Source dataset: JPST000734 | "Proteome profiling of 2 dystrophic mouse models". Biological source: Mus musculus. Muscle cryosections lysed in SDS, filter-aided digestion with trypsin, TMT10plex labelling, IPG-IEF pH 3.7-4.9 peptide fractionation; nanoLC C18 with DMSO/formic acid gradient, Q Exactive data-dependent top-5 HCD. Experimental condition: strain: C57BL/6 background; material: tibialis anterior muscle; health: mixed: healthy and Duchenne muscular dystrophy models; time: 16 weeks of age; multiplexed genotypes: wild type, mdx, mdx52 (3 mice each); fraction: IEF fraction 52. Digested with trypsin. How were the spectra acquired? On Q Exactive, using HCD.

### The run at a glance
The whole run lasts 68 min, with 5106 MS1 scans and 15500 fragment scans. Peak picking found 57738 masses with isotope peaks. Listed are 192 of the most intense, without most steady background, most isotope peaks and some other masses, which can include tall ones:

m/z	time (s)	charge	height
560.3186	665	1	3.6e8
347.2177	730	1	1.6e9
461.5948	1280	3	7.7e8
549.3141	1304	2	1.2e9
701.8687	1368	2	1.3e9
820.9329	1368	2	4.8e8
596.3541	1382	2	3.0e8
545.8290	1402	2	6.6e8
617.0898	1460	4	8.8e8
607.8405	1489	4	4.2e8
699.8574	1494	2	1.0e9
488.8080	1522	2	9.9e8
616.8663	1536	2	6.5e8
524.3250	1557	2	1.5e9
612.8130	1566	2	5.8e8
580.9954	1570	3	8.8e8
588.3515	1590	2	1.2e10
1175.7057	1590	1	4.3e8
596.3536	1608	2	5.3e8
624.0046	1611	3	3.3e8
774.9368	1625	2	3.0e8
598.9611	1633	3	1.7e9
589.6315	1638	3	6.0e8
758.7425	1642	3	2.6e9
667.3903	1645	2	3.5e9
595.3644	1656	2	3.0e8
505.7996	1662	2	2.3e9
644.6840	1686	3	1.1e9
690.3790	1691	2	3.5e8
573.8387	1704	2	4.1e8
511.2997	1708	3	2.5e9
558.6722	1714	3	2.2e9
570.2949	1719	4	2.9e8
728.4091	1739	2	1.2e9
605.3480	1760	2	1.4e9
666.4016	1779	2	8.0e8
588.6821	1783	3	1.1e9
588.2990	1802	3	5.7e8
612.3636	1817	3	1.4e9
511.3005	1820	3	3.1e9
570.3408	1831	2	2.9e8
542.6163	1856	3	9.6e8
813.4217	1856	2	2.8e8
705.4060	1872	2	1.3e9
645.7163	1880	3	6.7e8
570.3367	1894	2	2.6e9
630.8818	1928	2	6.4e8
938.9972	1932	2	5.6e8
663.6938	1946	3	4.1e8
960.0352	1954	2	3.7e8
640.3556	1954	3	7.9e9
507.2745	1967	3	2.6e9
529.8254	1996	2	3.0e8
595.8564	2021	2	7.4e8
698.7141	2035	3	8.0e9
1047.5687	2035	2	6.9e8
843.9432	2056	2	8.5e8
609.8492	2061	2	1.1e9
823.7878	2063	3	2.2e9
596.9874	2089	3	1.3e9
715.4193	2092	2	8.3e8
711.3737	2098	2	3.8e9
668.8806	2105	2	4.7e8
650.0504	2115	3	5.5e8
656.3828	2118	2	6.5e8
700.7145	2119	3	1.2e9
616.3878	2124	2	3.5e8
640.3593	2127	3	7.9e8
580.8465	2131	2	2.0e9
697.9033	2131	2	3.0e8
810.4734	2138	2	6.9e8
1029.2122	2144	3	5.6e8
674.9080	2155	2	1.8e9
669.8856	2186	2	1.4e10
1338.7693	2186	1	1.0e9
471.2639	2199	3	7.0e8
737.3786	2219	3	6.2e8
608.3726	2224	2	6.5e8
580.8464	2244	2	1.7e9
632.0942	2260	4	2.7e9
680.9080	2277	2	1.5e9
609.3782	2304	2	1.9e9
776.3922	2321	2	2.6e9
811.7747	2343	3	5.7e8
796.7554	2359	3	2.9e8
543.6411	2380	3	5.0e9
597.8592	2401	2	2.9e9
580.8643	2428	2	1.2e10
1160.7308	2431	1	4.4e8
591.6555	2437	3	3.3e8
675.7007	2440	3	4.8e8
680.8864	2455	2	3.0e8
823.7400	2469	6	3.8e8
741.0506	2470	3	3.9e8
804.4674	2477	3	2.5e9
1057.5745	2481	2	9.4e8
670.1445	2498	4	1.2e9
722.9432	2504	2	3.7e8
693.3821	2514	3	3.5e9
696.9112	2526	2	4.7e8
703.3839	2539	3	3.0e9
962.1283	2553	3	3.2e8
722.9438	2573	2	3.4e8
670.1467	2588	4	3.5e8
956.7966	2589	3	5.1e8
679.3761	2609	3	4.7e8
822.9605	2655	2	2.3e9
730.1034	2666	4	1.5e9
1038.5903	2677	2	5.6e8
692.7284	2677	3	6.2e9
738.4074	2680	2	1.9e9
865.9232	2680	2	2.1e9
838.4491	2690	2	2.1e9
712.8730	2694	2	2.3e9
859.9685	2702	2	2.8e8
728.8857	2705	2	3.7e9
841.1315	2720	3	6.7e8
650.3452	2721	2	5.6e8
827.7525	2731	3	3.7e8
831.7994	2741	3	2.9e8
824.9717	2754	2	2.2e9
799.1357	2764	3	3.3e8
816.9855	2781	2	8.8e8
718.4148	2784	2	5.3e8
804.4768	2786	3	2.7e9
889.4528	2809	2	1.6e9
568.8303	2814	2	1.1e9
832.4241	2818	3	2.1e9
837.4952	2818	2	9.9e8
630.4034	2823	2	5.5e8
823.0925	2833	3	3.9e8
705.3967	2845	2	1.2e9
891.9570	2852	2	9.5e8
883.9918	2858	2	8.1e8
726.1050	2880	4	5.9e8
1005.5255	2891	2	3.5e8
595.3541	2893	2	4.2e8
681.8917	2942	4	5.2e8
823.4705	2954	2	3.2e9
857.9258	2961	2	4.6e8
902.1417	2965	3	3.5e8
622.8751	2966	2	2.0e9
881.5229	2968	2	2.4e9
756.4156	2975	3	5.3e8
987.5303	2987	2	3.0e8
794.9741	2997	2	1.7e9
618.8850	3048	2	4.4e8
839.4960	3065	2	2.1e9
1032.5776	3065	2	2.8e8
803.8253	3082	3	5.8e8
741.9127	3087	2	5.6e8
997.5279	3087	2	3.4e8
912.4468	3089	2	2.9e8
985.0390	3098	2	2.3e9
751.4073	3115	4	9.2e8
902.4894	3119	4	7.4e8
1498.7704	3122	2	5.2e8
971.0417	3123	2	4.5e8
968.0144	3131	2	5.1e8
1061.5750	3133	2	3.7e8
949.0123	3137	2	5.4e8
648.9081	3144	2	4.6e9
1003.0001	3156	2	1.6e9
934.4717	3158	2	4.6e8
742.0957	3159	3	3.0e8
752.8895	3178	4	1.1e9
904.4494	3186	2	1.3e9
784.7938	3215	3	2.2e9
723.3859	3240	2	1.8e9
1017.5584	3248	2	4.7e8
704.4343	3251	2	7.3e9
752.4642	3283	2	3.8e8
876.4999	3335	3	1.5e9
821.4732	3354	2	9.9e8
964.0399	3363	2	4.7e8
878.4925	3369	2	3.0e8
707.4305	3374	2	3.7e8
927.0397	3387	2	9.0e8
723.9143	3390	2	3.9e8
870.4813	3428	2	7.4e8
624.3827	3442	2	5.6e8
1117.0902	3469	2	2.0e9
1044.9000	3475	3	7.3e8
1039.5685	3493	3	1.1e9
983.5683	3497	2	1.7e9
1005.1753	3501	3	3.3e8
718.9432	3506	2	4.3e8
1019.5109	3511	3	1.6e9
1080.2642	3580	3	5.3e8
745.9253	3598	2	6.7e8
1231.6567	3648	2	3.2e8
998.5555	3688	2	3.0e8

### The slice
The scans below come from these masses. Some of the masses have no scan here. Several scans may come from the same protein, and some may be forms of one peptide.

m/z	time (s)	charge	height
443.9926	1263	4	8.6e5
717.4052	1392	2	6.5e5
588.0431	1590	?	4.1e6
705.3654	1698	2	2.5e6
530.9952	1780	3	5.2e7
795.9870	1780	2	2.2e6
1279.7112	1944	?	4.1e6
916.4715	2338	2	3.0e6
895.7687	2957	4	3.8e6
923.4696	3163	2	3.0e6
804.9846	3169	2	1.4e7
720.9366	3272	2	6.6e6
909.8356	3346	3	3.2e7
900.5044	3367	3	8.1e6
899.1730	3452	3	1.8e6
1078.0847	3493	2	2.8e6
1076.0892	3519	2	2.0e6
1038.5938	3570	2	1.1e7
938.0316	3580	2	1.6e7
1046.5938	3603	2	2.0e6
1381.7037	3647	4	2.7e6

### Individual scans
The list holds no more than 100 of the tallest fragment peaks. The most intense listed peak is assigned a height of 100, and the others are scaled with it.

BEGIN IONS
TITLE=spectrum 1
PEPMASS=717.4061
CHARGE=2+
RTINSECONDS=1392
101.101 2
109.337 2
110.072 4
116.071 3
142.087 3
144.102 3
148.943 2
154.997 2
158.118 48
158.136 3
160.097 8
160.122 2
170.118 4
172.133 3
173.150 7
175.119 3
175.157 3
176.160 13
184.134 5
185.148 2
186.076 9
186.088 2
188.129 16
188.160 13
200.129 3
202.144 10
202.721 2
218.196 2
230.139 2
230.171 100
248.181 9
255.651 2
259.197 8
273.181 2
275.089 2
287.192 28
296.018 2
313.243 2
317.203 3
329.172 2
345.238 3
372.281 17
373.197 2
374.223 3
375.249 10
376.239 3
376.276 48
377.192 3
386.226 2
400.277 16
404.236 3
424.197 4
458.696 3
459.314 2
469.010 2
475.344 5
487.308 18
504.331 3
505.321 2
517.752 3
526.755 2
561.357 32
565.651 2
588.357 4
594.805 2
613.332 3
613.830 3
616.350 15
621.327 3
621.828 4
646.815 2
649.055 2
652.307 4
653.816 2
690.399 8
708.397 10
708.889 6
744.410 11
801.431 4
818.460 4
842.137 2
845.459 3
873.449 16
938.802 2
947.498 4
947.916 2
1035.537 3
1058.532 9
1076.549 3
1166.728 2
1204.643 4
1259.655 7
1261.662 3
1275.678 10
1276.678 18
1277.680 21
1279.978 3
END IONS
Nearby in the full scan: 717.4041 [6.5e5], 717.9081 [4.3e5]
Best hit: [+229.1629]-GLSEQEGQK[+229.1629] 0.99
From: Glypican-1 (Gpc1, Q9QZF2)
Annotated peaks: {"230.171": "intact tag", "259.197": "a_1", "287.192": "b_1", "372.281": "a_2", "376.276": "y_1", "400.277": "b_2", "459.314": "a_3", "487.308": "b_3", "504.331": "y_2", "561.357": "y_3", "588.357": "a_4", "616.350": "b_4", "690.399": "y_4", "708.397": "p-H2O(2+)", "708.889": "p-NH3(2+)", "744.410": "b_5", "801.431": "y_5-NH3", "818.460": "y_5", "845.459": "a_6", "873.449": "b_6", "947.498": "y_6", "1058.532": "b_8"}

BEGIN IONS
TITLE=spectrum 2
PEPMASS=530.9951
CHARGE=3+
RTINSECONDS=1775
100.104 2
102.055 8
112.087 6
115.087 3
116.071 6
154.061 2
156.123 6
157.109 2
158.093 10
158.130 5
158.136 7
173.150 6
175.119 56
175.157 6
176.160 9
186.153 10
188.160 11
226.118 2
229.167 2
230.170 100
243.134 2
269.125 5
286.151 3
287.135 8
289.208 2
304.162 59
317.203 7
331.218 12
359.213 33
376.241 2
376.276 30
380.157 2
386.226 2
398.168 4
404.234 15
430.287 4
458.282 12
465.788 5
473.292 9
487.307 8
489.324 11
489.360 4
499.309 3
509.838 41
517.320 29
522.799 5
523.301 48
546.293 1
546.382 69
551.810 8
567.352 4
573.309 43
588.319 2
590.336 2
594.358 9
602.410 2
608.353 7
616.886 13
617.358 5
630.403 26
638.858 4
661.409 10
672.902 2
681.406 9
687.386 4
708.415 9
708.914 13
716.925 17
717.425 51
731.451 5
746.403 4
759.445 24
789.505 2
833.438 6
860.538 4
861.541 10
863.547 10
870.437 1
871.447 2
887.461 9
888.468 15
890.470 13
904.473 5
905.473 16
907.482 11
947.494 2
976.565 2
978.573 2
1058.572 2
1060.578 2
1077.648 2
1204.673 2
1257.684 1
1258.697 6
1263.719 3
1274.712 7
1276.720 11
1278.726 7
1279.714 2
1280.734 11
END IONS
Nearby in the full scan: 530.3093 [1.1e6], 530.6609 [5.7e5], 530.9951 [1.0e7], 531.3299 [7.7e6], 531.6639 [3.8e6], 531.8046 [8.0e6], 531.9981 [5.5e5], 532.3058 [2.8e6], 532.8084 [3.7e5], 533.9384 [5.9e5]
Best hit: [+229.1629]-EVDK[+229.1629]DGLK[+229.1629] 0.99
From: E3 ubiquitin-protein ligase UBR4 (Ubr4, A2AN08)
Annotated peaks: {"102.055": "Imm-E", "230.170": "intact tag", "331.218": "a_1", "359.213": "b_1", "376.276": "y_1", "430.287": "a_2", "458.282": "b_2", "465.788": "b_4(2+)", "489.360": "y_2", "509.838": "y_5(2+)", "523.301": "b_5(2+)", "546.382": "y_3", "551.810": "b_6(2+)", "567.352": "y_6(2+)", "573.309": "b_3", "588.319": "int(DK[+229.1629]D)", "608.353": "b_7(2+)", "616.886": "y_7(2+)", "661.409": "y_4", "687.386": "int(VDK[+229.1629]D)"}
Likely interfering peptide: [+229.1629]-SSILEER/2 at m/z 531.81, with y_1 175.119, y_2 304.162, b_2 404.234, b_3 517.320, y_4 546.293, b_4 630.403, y_6 746.403, b_5 759.445

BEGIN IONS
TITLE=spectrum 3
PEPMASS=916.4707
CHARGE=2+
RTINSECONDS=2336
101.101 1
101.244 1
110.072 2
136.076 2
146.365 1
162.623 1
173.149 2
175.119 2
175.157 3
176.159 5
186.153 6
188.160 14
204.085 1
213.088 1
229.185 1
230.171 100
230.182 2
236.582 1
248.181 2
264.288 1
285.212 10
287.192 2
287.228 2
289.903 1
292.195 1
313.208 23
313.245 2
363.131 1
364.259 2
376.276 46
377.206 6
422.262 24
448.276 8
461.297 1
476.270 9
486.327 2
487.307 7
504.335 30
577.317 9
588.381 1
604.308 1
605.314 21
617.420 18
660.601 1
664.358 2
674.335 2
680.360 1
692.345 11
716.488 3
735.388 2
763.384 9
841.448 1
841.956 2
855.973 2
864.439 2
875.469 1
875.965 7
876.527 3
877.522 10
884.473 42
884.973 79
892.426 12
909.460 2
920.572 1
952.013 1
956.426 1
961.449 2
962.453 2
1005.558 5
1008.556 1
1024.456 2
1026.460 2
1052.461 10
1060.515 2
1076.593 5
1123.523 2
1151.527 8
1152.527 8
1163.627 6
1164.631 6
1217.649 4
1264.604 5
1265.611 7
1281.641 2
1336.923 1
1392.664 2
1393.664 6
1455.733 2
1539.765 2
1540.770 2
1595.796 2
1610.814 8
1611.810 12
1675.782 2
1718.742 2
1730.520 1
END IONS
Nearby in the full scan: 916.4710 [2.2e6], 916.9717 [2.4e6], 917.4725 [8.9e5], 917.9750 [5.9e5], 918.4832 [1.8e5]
Best hit: [+229.1629]-M[+15.9949]YESAEC[+57.0215]VIQK[+229.1629] 0.99
From: GTPase IMAP family member 4 (Gimap4, Q99JY3)
Annotated peaks: {"136.076": "Imm-Y", "230.171": "intact tag", "376.276": "y_1", "377.206": "b_1", "476.270": "b_2-CH4SO", "486.327": "y_2-H2O", "487.307": "y_2-NH3", "504.335": "y_2", "605.314": "b_3-CH4SO", "617.420": "y_3", "692.345": "b_4-CH4SO", "716.488": "y_4", "763.384": "b_5-CH4SO", "876.527": "y_5", "884.473": "p-CH4SO(2+)", "884.973": "p-CH4SO(2+) iso1", "892.426": "b_6-CH4SO", "956.426": "b_6", "1005.558": "y_6", "1052.461": "b_7-CH4SO", "1076.593": "y_7", "1151.527": "b_8-CH4SO", "1152.527": "b_8-CH4SO iso1", "1163.627": "y_8", "1164.631": "y_8 iso1", "1264.604": "b_9-CH4SO", "1392.664": "b_10-CH4SO", "1455.733": "y_10"}

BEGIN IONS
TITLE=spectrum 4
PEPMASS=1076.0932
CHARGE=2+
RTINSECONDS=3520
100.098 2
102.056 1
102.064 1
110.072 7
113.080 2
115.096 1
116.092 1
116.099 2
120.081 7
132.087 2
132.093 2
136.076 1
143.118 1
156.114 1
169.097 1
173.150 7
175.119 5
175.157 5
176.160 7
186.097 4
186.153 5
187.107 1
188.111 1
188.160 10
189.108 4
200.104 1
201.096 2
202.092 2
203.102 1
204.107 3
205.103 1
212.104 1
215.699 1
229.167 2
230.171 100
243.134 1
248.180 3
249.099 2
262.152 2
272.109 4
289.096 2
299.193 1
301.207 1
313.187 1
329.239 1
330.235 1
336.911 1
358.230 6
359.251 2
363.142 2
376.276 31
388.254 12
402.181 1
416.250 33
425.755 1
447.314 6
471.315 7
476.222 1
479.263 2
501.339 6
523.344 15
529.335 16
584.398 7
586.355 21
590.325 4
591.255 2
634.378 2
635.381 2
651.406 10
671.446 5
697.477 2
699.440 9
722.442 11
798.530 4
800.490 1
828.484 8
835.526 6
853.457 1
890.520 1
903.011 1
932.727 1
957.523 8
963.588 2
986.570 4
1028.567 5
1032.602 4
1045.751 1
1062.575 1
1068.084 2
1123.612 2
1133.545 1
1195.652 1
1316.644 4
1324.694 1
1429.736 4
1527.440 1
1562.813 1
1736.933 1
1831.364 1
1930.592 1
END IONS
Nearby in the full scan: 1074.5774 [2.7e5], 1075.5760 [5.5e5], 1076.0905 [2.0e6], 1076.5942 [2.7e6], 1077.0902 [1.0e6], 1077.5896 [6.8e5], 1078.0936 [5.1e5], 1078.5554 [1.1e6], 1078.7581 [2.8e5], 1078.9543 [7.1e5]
Best hit: [+229.1629]-WLGLEEAC[+57.0215]QLAQFK[+229.1629] 0.99
From: Bis(5'-nucleosyl)-tetraphosphatase [asymmetrical] (Nudt2, P56380)
Annotated peaks: {"102.056": "Imm-E", "120.081": "Imm-F", "200.104": "int(AQ)", "230.171": "intact tag", "243.134": "int(LE)", "289.096": "int(C[+57.0215]Q)", "313.187": "int(QLA)", "359.251": "y_1-NH3", "376.276": "y_1", "388.254": "a_1", "402.181": "int(C[+57.0215]QL)", "416.250": "b_1", "501.339": "a_2", "523.344": "y_2", "529.335": "b_2", "586.355": "b_3", "634.378": "y_3-NH3", "651.406": "y_3", "671.446": "a_4", "699.440": "b_4", "722.442": "y_4", "800.490": "a_5", "828.484": "b_5", "835.526": "y_5", "957.523": "b_6", "963.588": "y_6", "1028.567": "b_7", "1123.612": "y_7", "1316.644": "b_9", "1429.736": "b_10"}

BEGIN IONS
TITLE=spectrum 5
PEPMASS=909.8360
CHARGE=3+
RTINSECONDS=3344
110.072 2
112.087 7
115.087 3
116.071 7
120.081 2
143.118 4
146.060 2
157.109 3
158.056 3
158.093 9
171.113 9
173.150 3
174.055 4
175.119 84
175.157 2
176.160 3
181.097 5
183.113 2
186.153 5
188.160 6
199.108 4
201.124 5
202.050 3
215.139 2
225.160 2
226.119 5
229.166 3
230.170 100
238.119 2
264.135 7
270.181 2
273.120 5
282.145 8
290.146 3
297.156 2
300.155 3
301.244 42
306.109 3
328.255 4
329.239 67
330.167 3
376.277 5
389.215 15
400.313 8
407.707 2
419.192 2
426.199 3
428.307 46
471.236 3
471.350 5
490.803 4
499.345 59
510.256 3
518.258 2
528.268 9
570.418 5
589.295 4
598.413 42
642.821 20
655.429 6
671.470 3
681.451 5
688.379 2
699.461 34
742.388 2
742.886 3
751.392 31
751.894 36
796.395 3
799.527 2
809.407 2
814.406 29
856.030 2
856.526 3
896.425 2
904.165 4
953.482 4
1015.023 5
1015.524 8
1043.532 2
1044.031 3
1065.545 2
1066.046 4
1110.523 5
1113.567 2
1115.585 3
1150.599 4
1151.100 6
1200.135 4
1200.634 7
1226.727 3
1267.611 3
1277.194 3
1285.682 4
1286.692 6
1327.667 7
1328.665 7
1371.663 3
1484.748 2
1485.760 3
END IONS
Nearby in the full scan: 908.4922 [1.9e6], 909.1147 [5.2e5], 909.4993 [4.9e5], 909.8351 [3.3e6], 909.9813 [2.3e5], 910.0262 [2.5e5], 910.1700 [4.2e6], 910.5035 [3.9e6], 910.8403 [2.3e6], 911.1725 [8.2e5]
Best hit: [+229.1629]-VVAVTPTTLDLSW[+31.9898]LRPQAEVDR 0.80
From: Tenascin XB (Tnxb, A0A5F8MPH8), if the peptide is right
Annotated peaks: {"112.087": "Imm-R-NH3", "143.118": "int(VA-CO)", "157.109": "y_1-H2O", "158.093": "y_1-NH3", "171.113": "int(VA)", "175.119": "y_1", "181.097": "int(TP-H2O)", "183.113": "int(VT-H2O)", "199.108": "int(TP)", "201.124": "int(VT)", "215.139": "int(TL)", "226.119": "int(PQ)", "230.170": "intact tag", "270.181": "int(VAV)", "273.120": "y_2-NH3", "282.145": "int(TPT-H2O)", "290.146": "y_2", "297.156": "int(PQA)", "300.155": "int(TPT)", "301.244": "a_1", "306.109": "int(SW[+31.9898])", "329.239": "b_1", "330.167": "int(TLD)", "389.215": "y_3", "400.313": "a_2", "407.707": "y_7(2+)", "419.192": "int(LSW[+31.9898])", "426.199": "int(PQAE)", "428.307": "b_2", "471.350": "a_3", "499.345": "b_3", "518.258": "y_4", "528.268": "int(PTTLD)", "570.418": "a_4", "589.295": "y_5", "598.413": "b_4", "642.821": "y_10-NH3(2+)", "671.470": "a_5", "681.451": "b_5-H2O", "699.461": "b_5", "742.388": "y_12-H2O(2+)", "742.886": "y_12-NH3(2+)", "751.392": "y_12(2+)", "751.894": "y_12(2+) iso1", "796.395": "y_7-H2O", "814.406": "y_7", "904.165": "p-NH3(3+)", "953.482": "y_8-NH3", "1015.023": "y_17(2+)", "1015.524": "y_17(2+) iso1", "1065.545": "y_18(2+)", "1066.046": "y_18(2+) iso1", "1150.599": "y_20(2+)", "1151.100": "y_20(2+) iso1", "1200.135": "y_21(2+)", "1200.634": "y_21(2+) iso1", "1226.727": "b_10", "1277.194": "b_21(2+)", "1371.663": "y_11-NH3", "1484.748": "y_12-NH3", "1485.760": "y_12-NH3 iso1"}

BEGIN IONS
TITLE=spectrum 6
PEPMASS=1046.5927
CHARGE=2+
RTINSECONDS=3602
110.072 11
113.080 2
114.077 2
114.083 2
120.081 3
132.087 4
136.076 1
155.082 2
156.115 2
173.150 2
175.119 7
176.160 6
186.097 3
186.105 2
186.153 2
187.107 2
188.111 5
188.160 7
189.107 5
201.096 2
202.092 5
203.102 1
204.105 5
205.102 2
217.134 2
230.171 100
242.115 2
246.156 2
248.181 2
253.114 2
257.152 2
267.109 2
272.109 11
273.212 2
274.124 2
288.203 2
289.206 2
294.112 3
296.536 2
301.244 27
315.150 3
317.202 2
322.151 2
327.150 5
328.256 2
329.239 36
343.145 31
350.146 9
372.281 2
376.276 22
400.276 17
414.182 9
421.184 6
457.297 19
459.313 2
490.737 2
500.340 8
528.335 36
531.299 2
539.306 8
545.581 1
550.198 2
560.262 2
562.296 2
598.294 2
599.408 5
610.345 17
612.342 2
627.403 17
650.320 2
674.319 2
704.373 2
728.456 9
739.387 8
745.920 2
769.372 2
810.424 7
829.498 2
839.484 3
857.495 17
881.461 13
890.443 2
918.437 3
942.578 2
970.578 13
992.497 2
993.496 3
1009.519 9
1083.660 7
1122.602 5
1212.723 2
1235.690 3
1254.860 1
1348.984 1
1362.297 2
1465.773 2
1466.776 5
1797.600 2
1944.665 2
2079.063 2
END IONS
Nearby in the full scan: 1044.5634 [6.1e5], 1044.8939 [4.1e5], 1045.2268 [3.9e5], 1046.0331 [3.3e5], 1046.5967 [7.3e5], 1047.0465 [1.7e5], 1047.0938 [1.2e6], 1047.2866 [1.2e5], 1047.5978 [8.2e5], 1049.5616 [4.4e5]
Best hit: [+229.1629]-VAGAVTELIQAAEAM[+31.9898]K[+229.1629] 0.90
From: Talin-2 (Tln2, Q71LX4)
Annotated peaks: {"230.171": "intact tag", "301.244": "a_1", "329.239": "b_1", "372.281": "a_2", "376.276": "y_1", "400.276": "b_2", "457.297": "b_3", "500.340": "a_4", "528.335": "b_4", "539.306": "y_2", "599.408": "a_5", "610.345": "y_3", "627.403": "b_5", "728.456": "b_6", "739.387": "y_4", "810.424": "y_5", "829.498": "a_7", "839.484": "b_7-H2O", "857.495": "b_7", "881.461": "y_6", "942.578": "a_8", "970.578": "b_8", "992.497": "y_7-NH3", "993.496": "y_7-NH3 iso1", "1009.519": "y_7", "1083.660": "b_9", "1122.602": "y_8", "1235.690": "y_9", "1465.773": "y_11"}

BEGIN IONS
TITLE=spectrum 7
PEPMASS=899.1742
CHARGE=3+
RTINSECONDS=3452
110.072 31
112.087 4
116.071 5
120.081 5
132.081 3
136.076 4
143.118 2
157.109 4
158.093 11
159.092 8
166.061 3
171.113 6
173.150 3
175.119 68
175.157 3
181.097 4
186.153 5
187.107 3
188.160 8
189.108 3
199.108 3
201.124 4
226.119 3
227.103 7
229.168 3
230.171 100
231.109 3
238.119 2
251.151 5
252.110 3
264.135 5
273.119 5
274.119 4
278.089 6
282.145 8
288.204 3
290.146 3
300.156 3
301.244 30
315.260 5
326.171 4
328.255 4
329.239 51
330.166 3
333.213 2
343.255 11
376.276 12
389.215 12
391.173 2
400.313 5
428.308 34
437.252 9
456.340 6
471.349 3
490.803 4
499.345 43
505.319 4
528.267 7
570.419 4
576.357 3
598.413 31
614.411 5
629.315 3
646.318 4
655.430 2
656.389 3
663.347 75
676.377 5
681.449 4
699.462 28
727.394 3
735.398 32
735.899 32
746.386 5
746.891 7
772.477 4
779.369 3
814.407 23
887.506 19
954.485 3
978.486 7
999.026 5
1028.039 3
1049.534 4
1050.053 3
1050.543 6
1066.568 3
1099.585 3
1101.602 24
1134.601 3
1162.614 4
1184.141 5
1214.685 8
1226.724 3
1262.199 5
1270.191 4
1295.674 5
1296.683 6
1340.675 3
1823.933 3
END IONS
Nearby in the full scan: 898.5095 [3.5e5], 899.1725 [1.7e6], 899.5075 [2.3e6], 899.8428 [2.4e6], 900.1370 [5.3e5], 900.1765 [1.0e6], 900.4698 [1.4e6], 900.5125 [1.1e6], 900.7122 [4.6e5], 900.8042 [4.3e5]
Best hit: [+229.1629]-VVAVTPTTLDLSWLRPQAEVDR 0.90
From: Tenascin XB (Tnxb, A0A5F8MPH8)
Annotated peaks: {"112.087": "Imm-R-NH3", "143.118": "int(VA-CO)", "157.109": "y_1-H2O", "158.093": "y_1-NH3", "159.092": "Imm-W", "171.113": "int(VA)", "175.119": "y_1", "181.097": "int(TP-H2O)", "199.108": "int(TP)", "201.124": "int(VT)", "226.119": "int(PQ)", "230.171": "intact tag", "273.119": "y_2-NH3", "274.119": "int(SW)", "282.145": "int(TPT-H2O)", "290.146": "y_2", "300.156": "int(TPT)", "301.244": "a_1", "329.239": "b_1", "330.166": "int(TLD)", "389.215": "y_3", "400.313": "a_2", "428.308": "b_2", "471.349": "a_3", "499.345": "b_3", "528.267": "int(PTTLD)", "570.419": "a_4", "598.413": "b_4", "681.449": "b_5-H2O", "699.462": "b_5", "735.398": "y_12(2+)", "735.899": "y_12(2+) iso1", "814.407": "y_7", "999.026": "y_17(2+)", "1066.568": "y_9-NH3", "1134.601": "y_20(2+)", "1184.141": "y_21(2+)", "1226.724": "b_10"}

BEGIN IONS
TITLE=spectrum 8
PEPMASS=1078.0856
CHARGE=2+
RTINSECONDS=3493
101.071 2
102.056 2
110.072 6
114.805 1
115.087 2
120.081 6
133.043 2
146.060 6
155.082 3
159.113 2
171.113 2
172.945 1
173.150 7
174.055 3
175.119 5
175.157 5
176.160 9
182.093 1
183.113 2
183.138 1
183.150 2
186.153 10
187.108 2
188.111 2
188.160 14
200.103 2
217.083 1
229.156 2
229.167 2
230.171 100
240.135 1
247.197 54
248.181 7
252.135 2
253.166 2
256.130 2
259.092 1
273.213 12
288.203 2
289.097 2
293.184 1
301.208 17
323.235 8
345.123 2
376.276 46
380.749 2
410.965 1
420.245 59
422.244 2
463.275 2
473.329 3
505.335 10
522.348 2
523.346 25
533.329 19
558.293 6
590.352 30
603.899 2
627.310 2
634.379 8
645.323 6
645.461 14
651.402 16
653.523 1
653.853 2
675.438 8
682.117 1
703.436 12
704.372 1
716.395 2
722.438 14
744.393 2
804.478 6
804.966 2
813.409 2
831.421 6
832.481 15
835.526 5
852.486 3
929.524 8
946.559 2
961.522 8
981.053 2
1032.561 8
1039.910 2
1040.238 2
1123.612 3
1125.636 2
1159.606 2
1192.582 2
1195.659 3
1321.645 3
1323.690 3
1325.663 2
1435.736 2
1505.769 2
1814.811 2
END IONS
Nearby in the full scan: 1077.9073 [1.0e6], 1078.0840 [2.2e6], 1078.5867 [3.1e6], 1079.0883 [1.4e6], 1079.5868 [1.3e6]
Compared with scan 4, the neutral mass is about 3.98 Da heavier. Recurring here: scan 4's y_1, y_2, y_3, y_4, y_5 and y_7. Moved by the same mass: scan 4's b_1 to 420.245, b_2 to 533.329, b_3 to 590.352, b_4 to 703.436, b_5 to 832.481.
Best hit: [+229.1629]-W[+3.9949]LGLEEAC[+57.0215]QLAQFK[+229.1629] 0.90
From: Bis(5'-nucleosyl)-tetraphosphatase [asymmetrical] (Nudt2, P56380)
Annotated peaks: {"101.071": "Imm-Q", "102.056": "Imm-E", "120.081": "Imm-F", "133.043": "Imm-C(cam)", "171.113": "int(LG)", "200.103": "int(AQ)", "230.171": "intact tag", "259.092": "int(EE)", "289.097": "int(C[+57.0215]Q)", "376.276": "y_1", "420.245": "b_1", "505.335": "a_2", "523.346": "y_2", "533.329": "b_2", "590.352": "b_3", "634.379": "y_3-NH3", "651.402": "y_3", "675.438": "a_4", "703.436": "b_4", "722.438": "y_4", "804.478": "a_5", "832.481": "b_5", "835.526": "y_5", "946.559": "y_6-NH3", "961.522": "b_6", "1032.561": "b_7", "1123.612": "y_7", "1192.582": "b_8", "1323.690": "y_9"}

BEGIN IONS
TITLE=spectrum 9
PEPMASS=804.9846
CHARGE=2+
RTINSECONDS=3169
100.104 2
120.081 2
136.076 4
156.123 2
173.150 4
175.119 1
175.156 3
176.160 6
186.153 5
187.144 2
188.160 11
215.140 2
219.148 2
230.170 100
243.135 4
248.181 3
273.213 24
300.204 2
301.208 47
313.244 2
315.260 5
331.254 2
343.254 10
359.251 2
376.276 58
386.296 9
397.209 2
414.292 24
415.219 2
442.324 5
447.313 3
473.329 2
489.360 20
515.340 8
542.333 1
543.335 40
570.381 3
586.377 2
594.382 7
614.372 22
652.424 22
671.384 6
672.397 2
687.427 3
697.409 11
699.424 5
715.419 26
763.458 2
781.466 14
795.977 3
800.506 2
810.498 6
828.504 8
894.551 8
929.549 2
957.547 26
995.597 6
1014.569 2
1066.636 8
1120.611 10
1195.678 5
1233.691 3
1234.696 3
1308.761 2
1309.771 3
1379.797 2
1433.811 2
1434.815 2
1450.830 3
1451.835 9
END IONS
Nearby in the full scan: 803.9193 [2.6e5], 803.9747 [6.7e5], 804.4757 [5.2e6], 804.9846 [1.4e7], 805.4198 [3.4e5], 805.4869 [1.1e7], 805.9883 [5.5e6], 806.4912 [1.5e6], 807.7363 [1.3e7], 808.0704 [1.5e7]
Best hit: [+229.1629]-ALEATIEYIK[+229.1629] 0.99
From: Talin-2 (Tln2, Q71LX4)
Annotated peaks: {"136.076": "Imm-Y", "187.144": "int(TI-CO)", "215.140": "int(TI)", "230.170": "intact tag", "243.135": "int(LE)", "273.213": "a_1", "301.208": "b_1", "359.251": "y_1-NH3", "376.276": "y_1", "386.296": "a_2", "414.292": "b_2", "415.219": "int(LEAT)", "489.360": "y_2", "515.340": "a_3", "543.335": "b_3", "586.377": "a_4", "614.372": "b_4", "652.424": "y_3", "687.427": "a_5", "697.409": "b_5-H2O", "715.419": "b_5", "763.458": "y_4-H2O", "781.466": "y_4", "795.977": "p-H2O(2+)", "800.506": "a_6", "810.498": "b_6-H2O", "828.504": "b_6", "894.551": "y_5", "929.549": "a_7", "957.547": "b_7", "995.597": "y_6", "1066.636": "y_7", "1120.611": "b_8", "1195.678": "y_8", "1233.691": "b_9", "1234.696": "b_9 iso1", "1308.761": "y_9"}

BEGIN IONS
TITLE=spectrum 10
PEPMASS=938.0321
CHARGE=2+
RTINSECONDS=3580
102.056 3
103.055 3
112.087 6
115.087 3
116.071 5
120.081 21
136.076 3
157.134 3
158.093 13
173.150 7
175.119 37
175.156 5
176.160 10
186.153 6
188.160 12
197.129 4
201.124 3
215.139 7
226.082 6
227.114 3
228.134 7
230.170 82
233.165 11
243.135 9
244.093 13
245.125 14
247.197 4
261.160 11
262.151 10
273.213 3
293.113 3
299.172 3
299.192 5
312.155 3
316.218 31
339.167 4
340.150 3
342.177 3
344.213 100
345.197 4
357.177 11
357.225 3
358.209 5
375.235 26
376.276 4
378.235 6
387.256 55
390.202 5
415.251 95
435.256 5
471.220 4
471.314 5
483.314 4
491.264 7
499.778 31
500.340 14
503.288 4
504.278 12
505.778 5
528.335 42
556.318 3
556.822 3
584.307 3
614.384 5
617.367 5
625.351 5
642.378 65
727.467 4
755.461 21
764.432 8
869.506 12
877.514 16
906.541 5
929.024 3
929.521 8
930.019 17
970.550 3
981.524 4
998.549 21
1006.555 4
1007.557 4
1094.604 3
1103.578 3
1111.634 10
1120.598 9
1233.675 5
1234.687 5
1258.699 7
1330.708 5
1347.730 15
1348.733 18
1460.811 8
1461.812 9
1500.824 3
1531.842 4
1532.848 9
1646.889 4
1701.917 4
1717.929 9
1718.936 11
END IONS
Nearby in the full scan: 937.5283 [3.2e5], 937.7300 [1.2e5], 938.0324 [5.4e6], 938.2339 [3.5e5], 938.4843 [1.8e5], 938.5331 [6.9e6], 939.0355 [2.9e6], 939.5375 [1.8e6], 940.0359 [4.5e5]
Best hit: [+229.1629]-NAININELFIEISR 0.99
From: Ras-related protein Rab-22A (Rab22a, P35285)
Annotated peaks: {"102.056": "Imm-E", "112.087": "Imm-R-NH3", "120.081": "Imm-F", "158.093": "y_1-NH3", "175.119": "y_1", "201.124": "int(IS)", "215.139": "int(EL-CO)", "226.082": "int(NE-H2O)", "228.134": "int(IN)", "230.170": "intact tag", "233.165": "int(LF-CO)", "243.135": "int(EL)", "244.093": "int(NE)", "245.125": "y_2-NH3", "261.160": "int(LF)", "262.151": "y_2", "299.172": "int(AIN)", "316.218": "a_1", "339.167": "int(INE-H2O)", "342.177": "int(NIN)", "344.213": "b_1", "357.177": "int(INE)", "357.225": "y_3-H2O", "358.209": "y_3-NH3", "375.235": "y_3", "387.256": "a_2", "390.202": "int(ELF)", "415.251": "b_2", "471.220": "int(NINE)", "500.340": "a_3", "503.288": "int(ELFI)", "504.278": "y_4", "528.335": "b_3", "614.384": "a_4", "617.367": "y_5", "625.351": "b_4-NH3", "642.378": "b_4", "727.467": "a_5", "755.461": "b_5", "764.432": "y_6", "869.506": "b_6", "877.514": "y_7", "929.024": "p-H2O(2+)", "929.521": "p-NH3(2+)", "930.019": "p-NH3(2+) iso1", "970.550": "a_7", "981.524": "b_7-NH3", "998.549": "b_7", "1006.555": "y_8", "1007.557": "y_8 iso1", "1094.604": "b_8-NH3", "1103.578": "y_9-NH3", "1111.634": "b_8", "1120.598": "y_9", "1233.675": "y_10", "1234.687": "y_10 iso1", "1258.699": "b_9", "1330.708": "y_11-NH3", "1347.730": "y_11", "1348.733": "y_11 iso1", "1460.811": "y_12", "1461.812": "y_12 iso1", "1500.824": "b_11", "1531.842": "y_13"}

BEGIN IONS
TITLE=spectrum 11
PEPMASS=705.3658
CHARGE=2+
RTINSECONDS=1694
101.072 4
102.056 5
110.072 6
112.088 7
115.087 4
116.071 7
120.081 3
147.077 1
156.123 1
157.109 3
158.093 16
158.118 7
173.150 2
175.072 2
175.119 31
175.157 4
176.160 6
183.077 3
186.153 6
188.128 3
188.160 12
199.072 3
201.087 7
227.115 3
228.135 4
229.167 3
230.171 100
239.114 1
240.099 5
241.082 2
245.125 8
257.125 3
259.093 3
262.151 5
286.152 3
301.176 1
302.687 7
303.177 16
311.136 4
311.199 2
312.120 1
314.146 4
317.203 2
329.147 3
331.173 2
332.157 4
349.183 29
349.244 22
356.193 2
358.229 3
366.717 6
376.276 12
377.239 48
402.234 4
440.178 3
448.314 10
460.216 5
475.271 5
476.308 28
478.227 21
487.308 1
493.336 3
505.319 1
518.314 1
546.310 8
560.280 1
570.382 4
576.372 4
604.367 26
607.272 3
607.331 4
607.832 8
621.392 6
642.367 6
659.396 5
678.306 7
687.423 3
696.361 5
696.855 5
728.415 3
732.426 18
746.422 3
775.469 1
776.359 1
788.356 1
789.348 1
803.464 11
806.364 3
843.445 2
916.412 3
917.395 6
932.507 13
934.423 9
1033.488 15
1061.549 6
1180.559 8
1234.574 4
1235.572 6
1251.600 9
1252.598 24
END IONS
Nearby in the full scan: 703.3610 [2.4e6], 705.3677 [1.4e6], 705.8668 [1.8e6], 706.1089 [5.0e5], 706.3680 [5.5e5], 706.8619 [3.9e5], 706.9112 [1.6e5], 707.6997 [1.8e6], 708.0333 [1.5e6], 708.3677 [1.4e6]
Best hit: [+229.1629]-FVQQAEESSR 0.99
From: Peroxisomal membrane protein PEX13 (Pex13, Q9D0K1)
Annotated peaks: {"101.072": "Imm-Q", "102.056": "Imm-E", "112.088": "Imm-R-NH3", "120.081": "Imm-F", "147.077": "int(SS-CO)", "157.109": "y_1-H2O", "158.093": "y_1-NH3", "175.072": "int(SS)", "175.119": "y_1", "183.077": "int(AE-H2O)", "201.087": "int(AE)", "228.135": "int(VQ)", "230.171": "intact tag", "241.082": "int(EE-H2O)", "245.125": "y_2-NH3", "257.125": "int(QQ)", "259.093": "int(EE)", "262.151": "y_2", "311.136": "int(QAE-H2O)", "329.147": "int(QAE)", "331.173": "y_3-H2O", "332.157": "y_3-NH3", "349.183": "y_3", "349.244": "a_1", "356.193": "int(VQQ)", "377.239": "b_1", "448.314": "a_2", "460.216": "y_4-H2O", "476.308": "b_2", "478.227": "y_4", "576.372": "a_3", "604.367": "b_3", "607.272": "y_5", "678.306": "y_6", "696.361": "p-H2O(2+)", "696.855": "p-NH3(2+)", "732.426": "b_4", "775.469": "a_5", "788.356": "y_7-H2O", "803.464": "b_5", "806.364": "y_7", "916.412": "y_8-H2O", "917.395": "y_8-NH3", "932.507": "b_6", "934.423": "y_8", "1033.488": "y_9", "1061.549": "b_7"}

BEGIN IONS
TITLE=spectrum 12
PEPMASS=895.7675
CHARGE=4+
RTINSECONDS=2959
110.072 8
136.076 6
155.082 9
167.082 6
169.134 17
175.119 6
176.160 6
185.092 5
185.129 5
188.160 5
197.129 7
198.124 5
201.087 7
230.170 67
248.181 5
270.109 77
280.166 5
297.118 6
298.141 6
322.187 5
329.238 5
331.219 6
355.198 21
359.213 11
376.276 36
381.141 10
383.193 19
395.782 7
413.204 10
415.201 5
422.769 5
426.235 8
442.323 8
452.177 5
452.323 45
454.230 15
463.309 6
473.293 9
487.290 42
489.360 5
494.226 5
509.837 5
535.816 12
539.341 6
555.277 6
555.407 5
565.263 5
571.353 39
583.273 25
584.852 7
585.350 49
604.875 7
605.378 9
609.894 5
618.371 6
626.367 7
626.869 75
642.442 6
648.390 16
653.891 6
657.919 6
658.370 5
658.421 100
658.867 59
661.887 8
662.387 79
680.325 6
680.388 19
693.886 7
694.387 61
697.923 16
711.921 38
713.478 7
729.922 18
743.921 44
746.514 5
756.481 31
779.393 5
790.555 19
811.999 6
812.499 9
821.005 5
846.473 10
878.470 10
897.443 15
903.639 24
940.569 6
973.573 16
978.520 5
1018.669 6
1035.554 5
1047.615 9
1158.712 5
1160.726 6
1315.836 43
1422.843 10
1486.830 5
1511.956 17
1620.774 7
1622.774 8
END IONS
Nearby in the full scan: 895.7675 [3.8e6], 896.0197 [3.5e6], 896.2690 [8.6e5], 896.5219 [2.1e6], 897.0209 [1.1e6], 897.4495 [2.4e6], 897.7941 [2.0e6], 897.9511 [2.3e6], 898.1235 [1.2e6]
Best hit: [+229.1629]-EQK[+229.1629]EPVM[+15.9949]AVPGDLAEPVPSLDLGK[+229.1629]K[+229.1629] 0.99
From: Myozenin-3 (Myoz3, Q8R4E4)
Annotated peaks: {"155.082": "int(PG)", "167.082": "int(PS-H2O)", "169.134": "int(PV-CO)", "185.092": "int(PS)", "185.129": "int(LA)", "197.129": "int(PV)", "201.087": "int(AE)", "230.170": "intact tag", "270.109": "int(PGD)", "298.141": "int(AEP)", "331.219": "a_1", "359.213": "b_1", "376.276": "y_1", "383.193": "int(PGDL)", "395.782": "y_3(2+)", "413.204": "int(PSLD)", "415.201": "int(PVM[+15.9949]A)", "422.769": "b_3(2+)", "452.323": "y_4(2+)", "454.230": "int(PGDLA)", "487.290": "b_4(2+)", "509.837": "y_5(2+)", "535.816": "b_5(2+)", "571.353": "y_12(3+)", "583.273": "int(PGDLAE)", "585.350": "b_6(2+)", "609.894": "y_7(2+)", "658.421": "y_8(2+)", "658.867": "b_7(2+)", "694.387": "b_8(2+)", "743.921": "b_9(2+)", "756.481": "y_10(2+)", "790.555": "y_3", "811.999": "y_11-H2O(2+)", "812.499": "y_11-H2O(2+) iso1", "821.005": "y_11(2+)", "878.470": "b_12(2+)", "903.639": "y_4", "973.573": "b_4", "1018.669": "y_5", "1047.615": "y_16(2+)", "1315.836": "y_8", "1422.843": "b_9-CH4SO", "1486.830": "b_9", "1511.956": "y_10"}

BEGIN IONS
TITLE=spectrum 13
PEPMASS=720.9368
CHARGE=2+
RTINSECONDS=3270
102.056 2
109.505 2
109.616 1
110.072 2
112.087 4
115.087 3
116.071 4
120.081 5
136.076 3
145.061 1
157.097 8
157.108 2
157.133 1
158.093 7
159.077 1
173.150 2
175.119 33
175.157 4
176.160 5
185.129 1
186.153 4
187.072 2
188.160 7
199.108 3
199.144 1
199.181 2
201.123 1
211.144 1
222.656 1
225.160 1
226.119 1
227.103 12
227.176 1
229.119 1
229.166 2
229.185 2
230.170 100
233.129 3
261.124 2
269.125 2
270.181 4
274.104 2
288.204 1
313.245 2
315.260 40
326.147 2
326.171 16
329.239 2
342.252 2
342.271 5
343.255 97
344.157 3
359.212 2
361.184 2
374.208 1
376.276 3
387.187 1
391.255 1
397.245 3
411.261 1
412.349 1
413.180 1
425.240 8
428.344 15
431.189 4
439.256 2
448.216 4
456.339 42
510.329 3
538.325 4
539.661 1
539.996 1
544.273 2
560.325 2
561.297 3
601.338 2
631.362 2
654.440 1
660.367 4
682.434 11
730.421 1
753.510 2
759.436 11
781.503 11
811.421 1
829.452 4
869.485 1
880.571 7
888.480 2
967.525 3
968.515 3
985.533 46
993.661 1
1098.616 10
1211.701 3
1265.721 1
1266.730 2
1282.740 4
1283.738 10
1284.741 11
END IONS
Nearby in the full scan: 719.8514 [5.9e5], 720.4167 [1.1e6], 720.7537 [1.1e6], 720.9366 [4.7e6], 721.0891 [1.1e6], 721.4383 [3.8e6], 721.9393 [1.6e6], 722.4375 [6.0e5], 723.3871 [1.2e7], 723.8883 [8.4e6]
Best hit: [+229.1629]-LIPEVVLSGER 0.99
From: Integrin alpha-7 (Itga7, Q61738)
Annotated peaks: {"102.056": "Imm-E", "112.087": "Imm-R-NH3", "145.061": "int(SG)", "157.108": "y_1-H2O", "158.093": "y_1-NH3", "159.077": "int(GE-CO)", "175.119": "y_1", "187.072": "int(GE)", "199.108": "int(PE-CO)", "199.144": "int(VV)", "201.123": "int(LS)", "211.144": "int(IP)", "227.103": "int(PE)", "229.119": "int(EV)", "230.170": "intact tag", "274.104": "int(SGE)", "315.260": "a_1", "326.171": "int(PEV)", "343.255": "b_1", "344.157": "y_3-NH3", "361.184": "y_3", "387.187": "int(LSGE)", "425.240": "int(PEVV)", "428.344": "a_2", "431.189": "y_4-NH3", "439.256": "int(IPEV)", "448.216": "y_4", "456.339": "b_2", "538.325": "int(PEVVL)", "544.273": "y_5-NH3", "561.297": "y_5", "654.440": "a_4", "660.367": "y_6", "682.434": "b_4", "753.510": "a_5", "759.436": "y_7", "781.503": "b_5", "880.571": "b_6", "888.480": "y_8", "967.525": "y_9-H2O", "985.533": "y_9", "993.661": "b_7", "1098.616": "y_10"}

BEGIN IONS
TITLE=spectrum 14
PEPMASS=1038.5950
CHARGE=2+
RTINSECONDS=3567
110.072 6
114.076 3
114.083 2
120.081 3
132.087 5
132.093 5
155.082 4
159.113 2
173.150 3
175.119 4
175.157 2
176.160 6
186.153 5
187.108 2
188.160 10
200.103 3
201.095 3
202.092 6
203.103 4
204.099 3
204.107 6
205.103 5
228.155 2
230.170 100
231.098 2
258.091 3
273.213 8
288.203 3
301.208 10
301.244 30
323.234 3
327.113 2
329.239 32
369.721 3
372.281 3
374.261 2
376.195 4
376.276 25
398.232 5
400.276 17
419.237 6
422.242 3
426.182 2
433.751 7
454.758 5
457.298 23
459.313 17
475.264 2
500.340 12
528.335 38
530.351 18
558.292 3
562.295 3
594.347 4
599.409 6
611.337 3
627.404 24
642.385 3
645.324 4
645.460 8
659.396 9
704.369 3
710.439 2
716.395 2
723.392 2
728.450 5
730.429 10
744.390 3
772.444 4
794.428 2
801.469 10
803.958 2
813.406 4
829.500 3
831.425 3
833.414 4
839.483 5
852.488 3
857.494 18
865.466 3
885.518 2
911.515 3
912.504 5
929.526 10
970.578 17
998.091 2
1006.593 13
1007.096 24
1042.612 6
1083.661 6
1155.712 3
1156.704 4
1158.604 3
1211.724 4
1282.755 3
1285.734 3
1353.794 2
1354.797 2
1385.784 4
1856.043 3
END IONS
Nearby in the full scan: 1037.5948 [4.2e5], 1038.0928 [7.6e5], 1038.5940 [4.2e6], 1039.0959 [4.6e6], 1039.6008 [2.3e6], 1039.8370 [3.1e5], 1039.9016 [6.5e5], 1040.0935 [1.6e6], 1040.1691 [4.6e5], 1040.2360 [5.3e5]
Compared with scan 6, this peptide measures about 16.00 Da lighter. Shared peaks include that scan's b_3, b_4, b_5, b_6, b_7, b_8, b_9 and y_1. Shifted by that mass: that scan's y_3 to 594.347, y_4 to 723.392, y_5 to 794.428, y_6 to 865.466.
Best hit: [+229.1629]-VAGAVTELIQAAEAM[+15.9949]K[+229.1629] 0.99
From: Talin-2 (Tln2, Q71LX4)
Annotated peaks: {"200.103": "int(AGA)", "230.170": "intact tag", "301.244": "a_1", "329.239": "b_1", "372.281": "a_2", "376.276": "y_1", "400.276": "b_2", "457.298": "b_3", "459.313": "y_2-CH4SO", "500.340": "a_4", "528.335": "b_4", "530.351": "y_3-CH4SO", "594.347": "y_3", "599.409": "a_5", "627.404": "b_5", "659.396": "y_4-CH4SO", "710.439": "b_6-H2O", "716.395": "y_11-H2O(2+)", "723.392": "y_4", "728.450": "b_6", "730.429": "y_5-CH4SO", "794.428": "y_5", "801.469": "y_6-CH4SO", "829.500": "a_7", "839.483": "b_7-H2O", "857.494": "b_7", "865.466": "y_6", "929.526": "y_7-CH4SO", "970.578": "b_8", "1006.593": "p-CH4SO(2+)", "1007.096": "p-CH4SO(2+) iso1", "1042.612": "y_8-CH4SO", "1083.661": "b_9", "1211.724": "b_10", "1282.755": "b_11", "1353.794": "b_12", "1354.797": "b_12 iso1", "1385.784": "y_11-CH4SO"}

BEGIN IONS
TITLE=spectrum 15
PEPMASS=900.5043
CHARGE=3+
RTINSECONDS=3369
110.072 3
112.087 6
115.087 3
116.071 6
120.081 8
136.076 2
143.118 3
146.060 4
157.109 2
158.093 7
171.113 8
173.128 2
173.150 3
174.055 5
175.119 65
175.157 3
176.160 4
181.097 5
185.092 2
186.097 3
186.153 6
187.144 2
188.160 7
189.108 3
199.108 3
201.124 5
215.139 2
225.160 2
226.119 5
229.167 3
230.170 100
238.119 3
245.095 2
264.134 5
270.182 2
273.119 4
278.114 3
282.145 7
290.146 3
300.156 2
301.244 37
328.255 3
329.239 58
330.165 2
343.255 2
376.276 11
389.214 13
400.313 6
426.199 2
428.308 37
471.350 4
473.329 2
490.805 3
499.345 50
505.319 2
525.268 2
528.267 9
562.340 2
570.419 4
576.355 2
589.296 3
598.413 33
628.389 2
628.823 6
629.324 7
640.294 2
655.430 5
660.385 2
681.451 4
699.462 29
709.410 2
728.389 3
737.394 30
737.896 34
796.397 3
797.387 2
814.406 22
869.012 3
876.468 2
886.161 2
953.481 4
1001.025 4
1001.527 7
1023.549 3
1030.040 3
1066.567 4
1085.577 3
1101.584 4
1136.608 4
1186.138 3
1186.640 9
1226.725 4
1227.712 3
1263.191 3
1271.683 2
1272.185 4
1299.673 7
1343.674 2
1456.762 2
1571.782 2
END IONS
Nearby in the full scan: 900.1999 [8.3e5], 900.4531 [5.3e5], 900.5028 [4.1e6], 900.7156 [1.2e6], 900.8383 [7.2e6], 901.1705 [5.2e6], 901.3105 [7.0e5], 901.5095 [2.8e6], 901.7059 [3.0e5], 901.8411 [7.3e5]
Against scan 7, this peptide measures about 3.99 Da heavier. Recurring here: that scan's b_3, b_4, b_5, b_10, y_1, y_2, y_3 and y_7. Moved by the same mass, divided by the ion's charge: scan 7's y_12(2+) to 737.394, y_17(2+) to 1001.025, y_20(2+) to 1136.608, y_21(2+) to 1186.138.
Best hit: [+229.1629]-VVAVTPTTLDLSW[+3.9949]LRPQAEVDR 0.85
From: Tenascin XB (Tnxb, A0A5F8MPH8)
Annotated peaks: {"112.087": "Imm-R-NH3", "143.118": "int(VA-CO)", "157.109": "y_1-H2O", "158.093": "y_1-NH3", "171.113": "int(VA)", "173.128": "int(VT-CO)", "175.119": "y_1", "181.097": "int(TP-H2O)", "187.144": "int(TL-CO)", "199.108": "int(TP)", "201.124": "int(VT)", "215.139": "int(TL)", "226.119": "int(PQ)", "230.170": "intact tag", "270.182": "int(VAV)", "273.119": "y_2-NH3", "278.114": "int(SW[+3.9949])", "282.145": "int(TPT-H2O)", "290.146": "y_2", "300.156": "int(TPT)", "301.244": "a_1", "329.239": "b_1", "330.165": "int(TLD)", "389.214": "y_3", "400.313": "a_2", "426.199": "int(PQAE)", "428.308": "b_2", "471.350": "a_3", "499.345": "b_3", "525.268": "int(PQAEV)", "528.267": "int(PTTLD)", "570.419": "a_4", "589.296": "y_5", "598.413": "b_4", "628.823": "y_10-NH3(2+)", "629.324": "y_10-NH3(2+) iso1", "640.294": "int(PQAEVD)", "681.451": "b_5-H2O", "699.462": "b_5", "728.389": "y_12-H2O(2+)", "737.394": "y_12(2+)", "737.896": "y_12(2+) iso1", "796.397": "y_7-H2O", "797.387": "y_7-NH3", "814.406": "y_7", "953.481": "y_8-NH3", "1001.025": "y_17(2+)", "1001.527": "y_17(2+) iso1", "1066.567": "y_9-NH3", "1136.608": "y_20(2+)", "1186.138": "y_21(2+)", "1186.640": "y_21(2+) iso1", "1226.725": "b_10", "1263.191": "b_21(2+)", "1343.674": "y_11-NH3", "1456.762": "y_12-NH3", "1571.782": "y_13-NH3"}

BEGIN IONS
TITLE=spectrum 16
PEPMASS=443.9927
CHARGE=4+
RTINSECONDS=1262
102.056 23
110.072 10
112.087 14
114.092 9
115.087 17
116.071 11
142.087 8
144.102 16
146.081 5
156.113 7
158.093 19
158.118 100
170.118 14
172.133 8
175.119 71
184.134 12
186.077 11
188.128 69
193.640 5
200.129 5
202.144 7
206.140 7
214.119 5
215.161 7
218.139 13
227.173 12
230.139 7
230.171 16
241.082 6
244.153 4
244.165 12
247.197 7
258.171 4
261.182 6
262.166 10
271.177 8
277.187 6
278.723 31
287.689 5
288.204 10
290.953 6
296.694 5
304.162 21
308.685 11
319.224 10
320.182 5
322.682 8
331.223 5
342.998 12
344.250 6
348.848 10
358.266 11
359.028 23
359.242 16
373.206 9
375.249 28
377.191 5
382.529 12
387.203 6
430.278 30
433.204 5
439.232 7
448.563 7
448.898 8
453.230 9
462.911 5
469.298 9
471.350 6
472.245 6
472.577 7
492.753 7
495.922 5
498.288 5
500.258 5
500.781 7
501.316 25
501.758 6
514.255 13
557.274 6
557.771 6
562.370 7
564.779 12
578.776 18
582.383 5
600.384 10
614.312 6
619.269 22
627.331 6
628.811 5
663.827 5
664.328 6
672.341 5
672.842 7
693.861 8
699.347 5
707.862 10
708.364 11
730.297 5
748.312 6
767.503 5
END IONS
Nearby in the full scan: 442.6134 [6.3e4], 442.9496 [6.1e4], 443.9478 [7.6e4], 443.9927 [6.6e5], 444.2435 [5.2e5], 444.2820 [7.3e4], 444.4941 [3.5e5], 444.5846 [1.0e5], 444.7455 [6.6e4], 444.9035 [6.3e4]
Best hit: [+229.1629]-REEEDREVAAAIR 0.99
From: E3 ubiquitin-protein ligase ZNF598 (Znf598, Q80YR4)
Annotated peaks: {"102.056": "Imm-E", "112.087": "Imm-R-NH3", "158.093": "y_1-NH3", "175.119": "y_1", "193.640": "b_1(2+)", "214.119": "int(AAA)", "230.171": "intact tag", "271.177": "y_2-NH3", "288.204": "y_2", "322.682": "b_3(2+)", "348.848": "b_6(3+)", "359.242": "y_3", "387.203": "b_4(2+)", "430.278": "y_4", "448.563": "b_9(3+)", "448.898": "b_9(3+) iso1", "472.245": "b_10(3+)", "472.577": "b_10(3+) iso1", "495.922": "b_11(3+)", "498.288": "b_2-NH3", "500.781": "y_9(2+)", "501.316": "y_5", "514.255": "b_6-NH3(2+)", "578.776": "b_7-NH3(2+)", "600.384": "y_6", "627.331": "b_3-NH3", "663.827": "b_9-NH3(2+)", "664.328": "b_9-NH3(2+) iso1", "672.341": "b_9(2+)", "672.842": "b_9(2+) iso1", "699.347": "b_10-NH3(2+)", "707.862": "b_10(2+)", "708.364": "b_10(2+) iso1"}

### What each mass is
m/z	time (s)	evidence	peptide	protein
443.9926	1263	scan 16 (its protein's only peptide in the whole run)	[+229.1629]-REEEDREVAAAIR	Znf598 (rests on one peptide)
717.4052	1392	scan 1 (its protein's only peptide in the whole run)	[+229.1629]-GLSEQEGQK[+229.1629]	Gpc1 (rests on one peptide)
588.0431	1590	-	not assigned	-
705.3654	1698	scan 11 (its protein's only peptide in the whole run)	[+229.1629]-FVQQAEESSR	Pex13 (rests on one peptide)
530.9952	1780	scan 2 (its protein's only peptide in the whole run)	[+229.1629]-EVDK[+229.1629]DGLK[+229.1629]	Ubr4 (rests on one peptide)
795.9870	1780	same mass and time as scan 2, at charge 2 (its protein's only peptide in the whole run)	[+229.1629]-EVDK[+229.1629]DGLK[+229.1629]	Ubr4 (rests on one peptide)
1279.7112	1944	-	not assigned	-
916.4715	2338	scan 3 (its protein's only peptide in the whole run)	[+229.1629]-M[+15.9949]YESAEC[+57.0215]VIQK[+229.1629]	Gimap4 (rests on one peptide)
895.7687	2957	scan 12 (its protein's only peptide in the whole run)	[+229.1629]-EQK[+229.1629]EPVM[+15.9949]AVPGDLAEPVPSLDLGK[+229.1629]K[+229.1629]	Myoz3 (rests on one peptide)
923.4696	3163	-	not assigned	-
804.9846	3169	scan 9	[+229.1629]-ALEATIEYIK[+229.1629]	Tln2
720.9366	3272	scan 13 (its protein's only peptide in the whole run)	[+229.1629]-LIPEVVLSGER	Itga7 (rests on one peptide)
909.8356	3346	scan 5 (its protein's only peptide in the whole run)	[+229.1629]-VVAVTPTTLDLSW[+31.9898]LRPQAEVDR (uncertain)	Tnxb, if the peptide is right (rests on one peptide)
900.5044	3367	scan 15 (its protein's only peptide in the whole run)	[+229.1629]-VVAVTPTTLDLSW[+3.9949]LRPQAEVDR	Tnxb (rests on one peptide)
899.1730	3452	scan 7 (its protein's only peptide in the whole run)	[+229.1629]-VVAVTPTTLDLSWLRPQAEVDR	Tnxb (rests on one peptide)
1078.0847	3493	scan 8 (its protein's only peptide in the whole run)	[+229.1629]-W[+3.9949]LGLEEAC[+57.0215]QLAQFK[+229.1629]	Nudt2 (rests on one peptide)
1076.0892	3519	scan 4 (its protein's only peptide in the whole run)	[+229.1629]-WLGLEEAC[+57.0215]QLAQFK[+229.1629]	Nudt2 (rests on one peptide)
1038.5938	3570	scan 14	[+229.1629]-VAGAVTELIQAAEAM[+15.9949]K[+229.1629]	Tln2
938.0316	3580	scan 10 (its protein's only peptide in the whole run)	[+229.1629]-NAININELFIEISR	Rab22a (rests on one peptide)
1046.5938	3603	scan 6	[+229.1629]-VAGAVTELIQAAEAM[+31.9898]K[+229.1629]	Tln2
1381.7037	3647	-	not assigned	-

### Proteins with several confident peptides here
- Scans 6, 9 and 14: 2 peptides of Talin-2 (Tln2, Q71LX4). These scans cover residues 2057-2066 and 2188-2203 of its 2375 residues.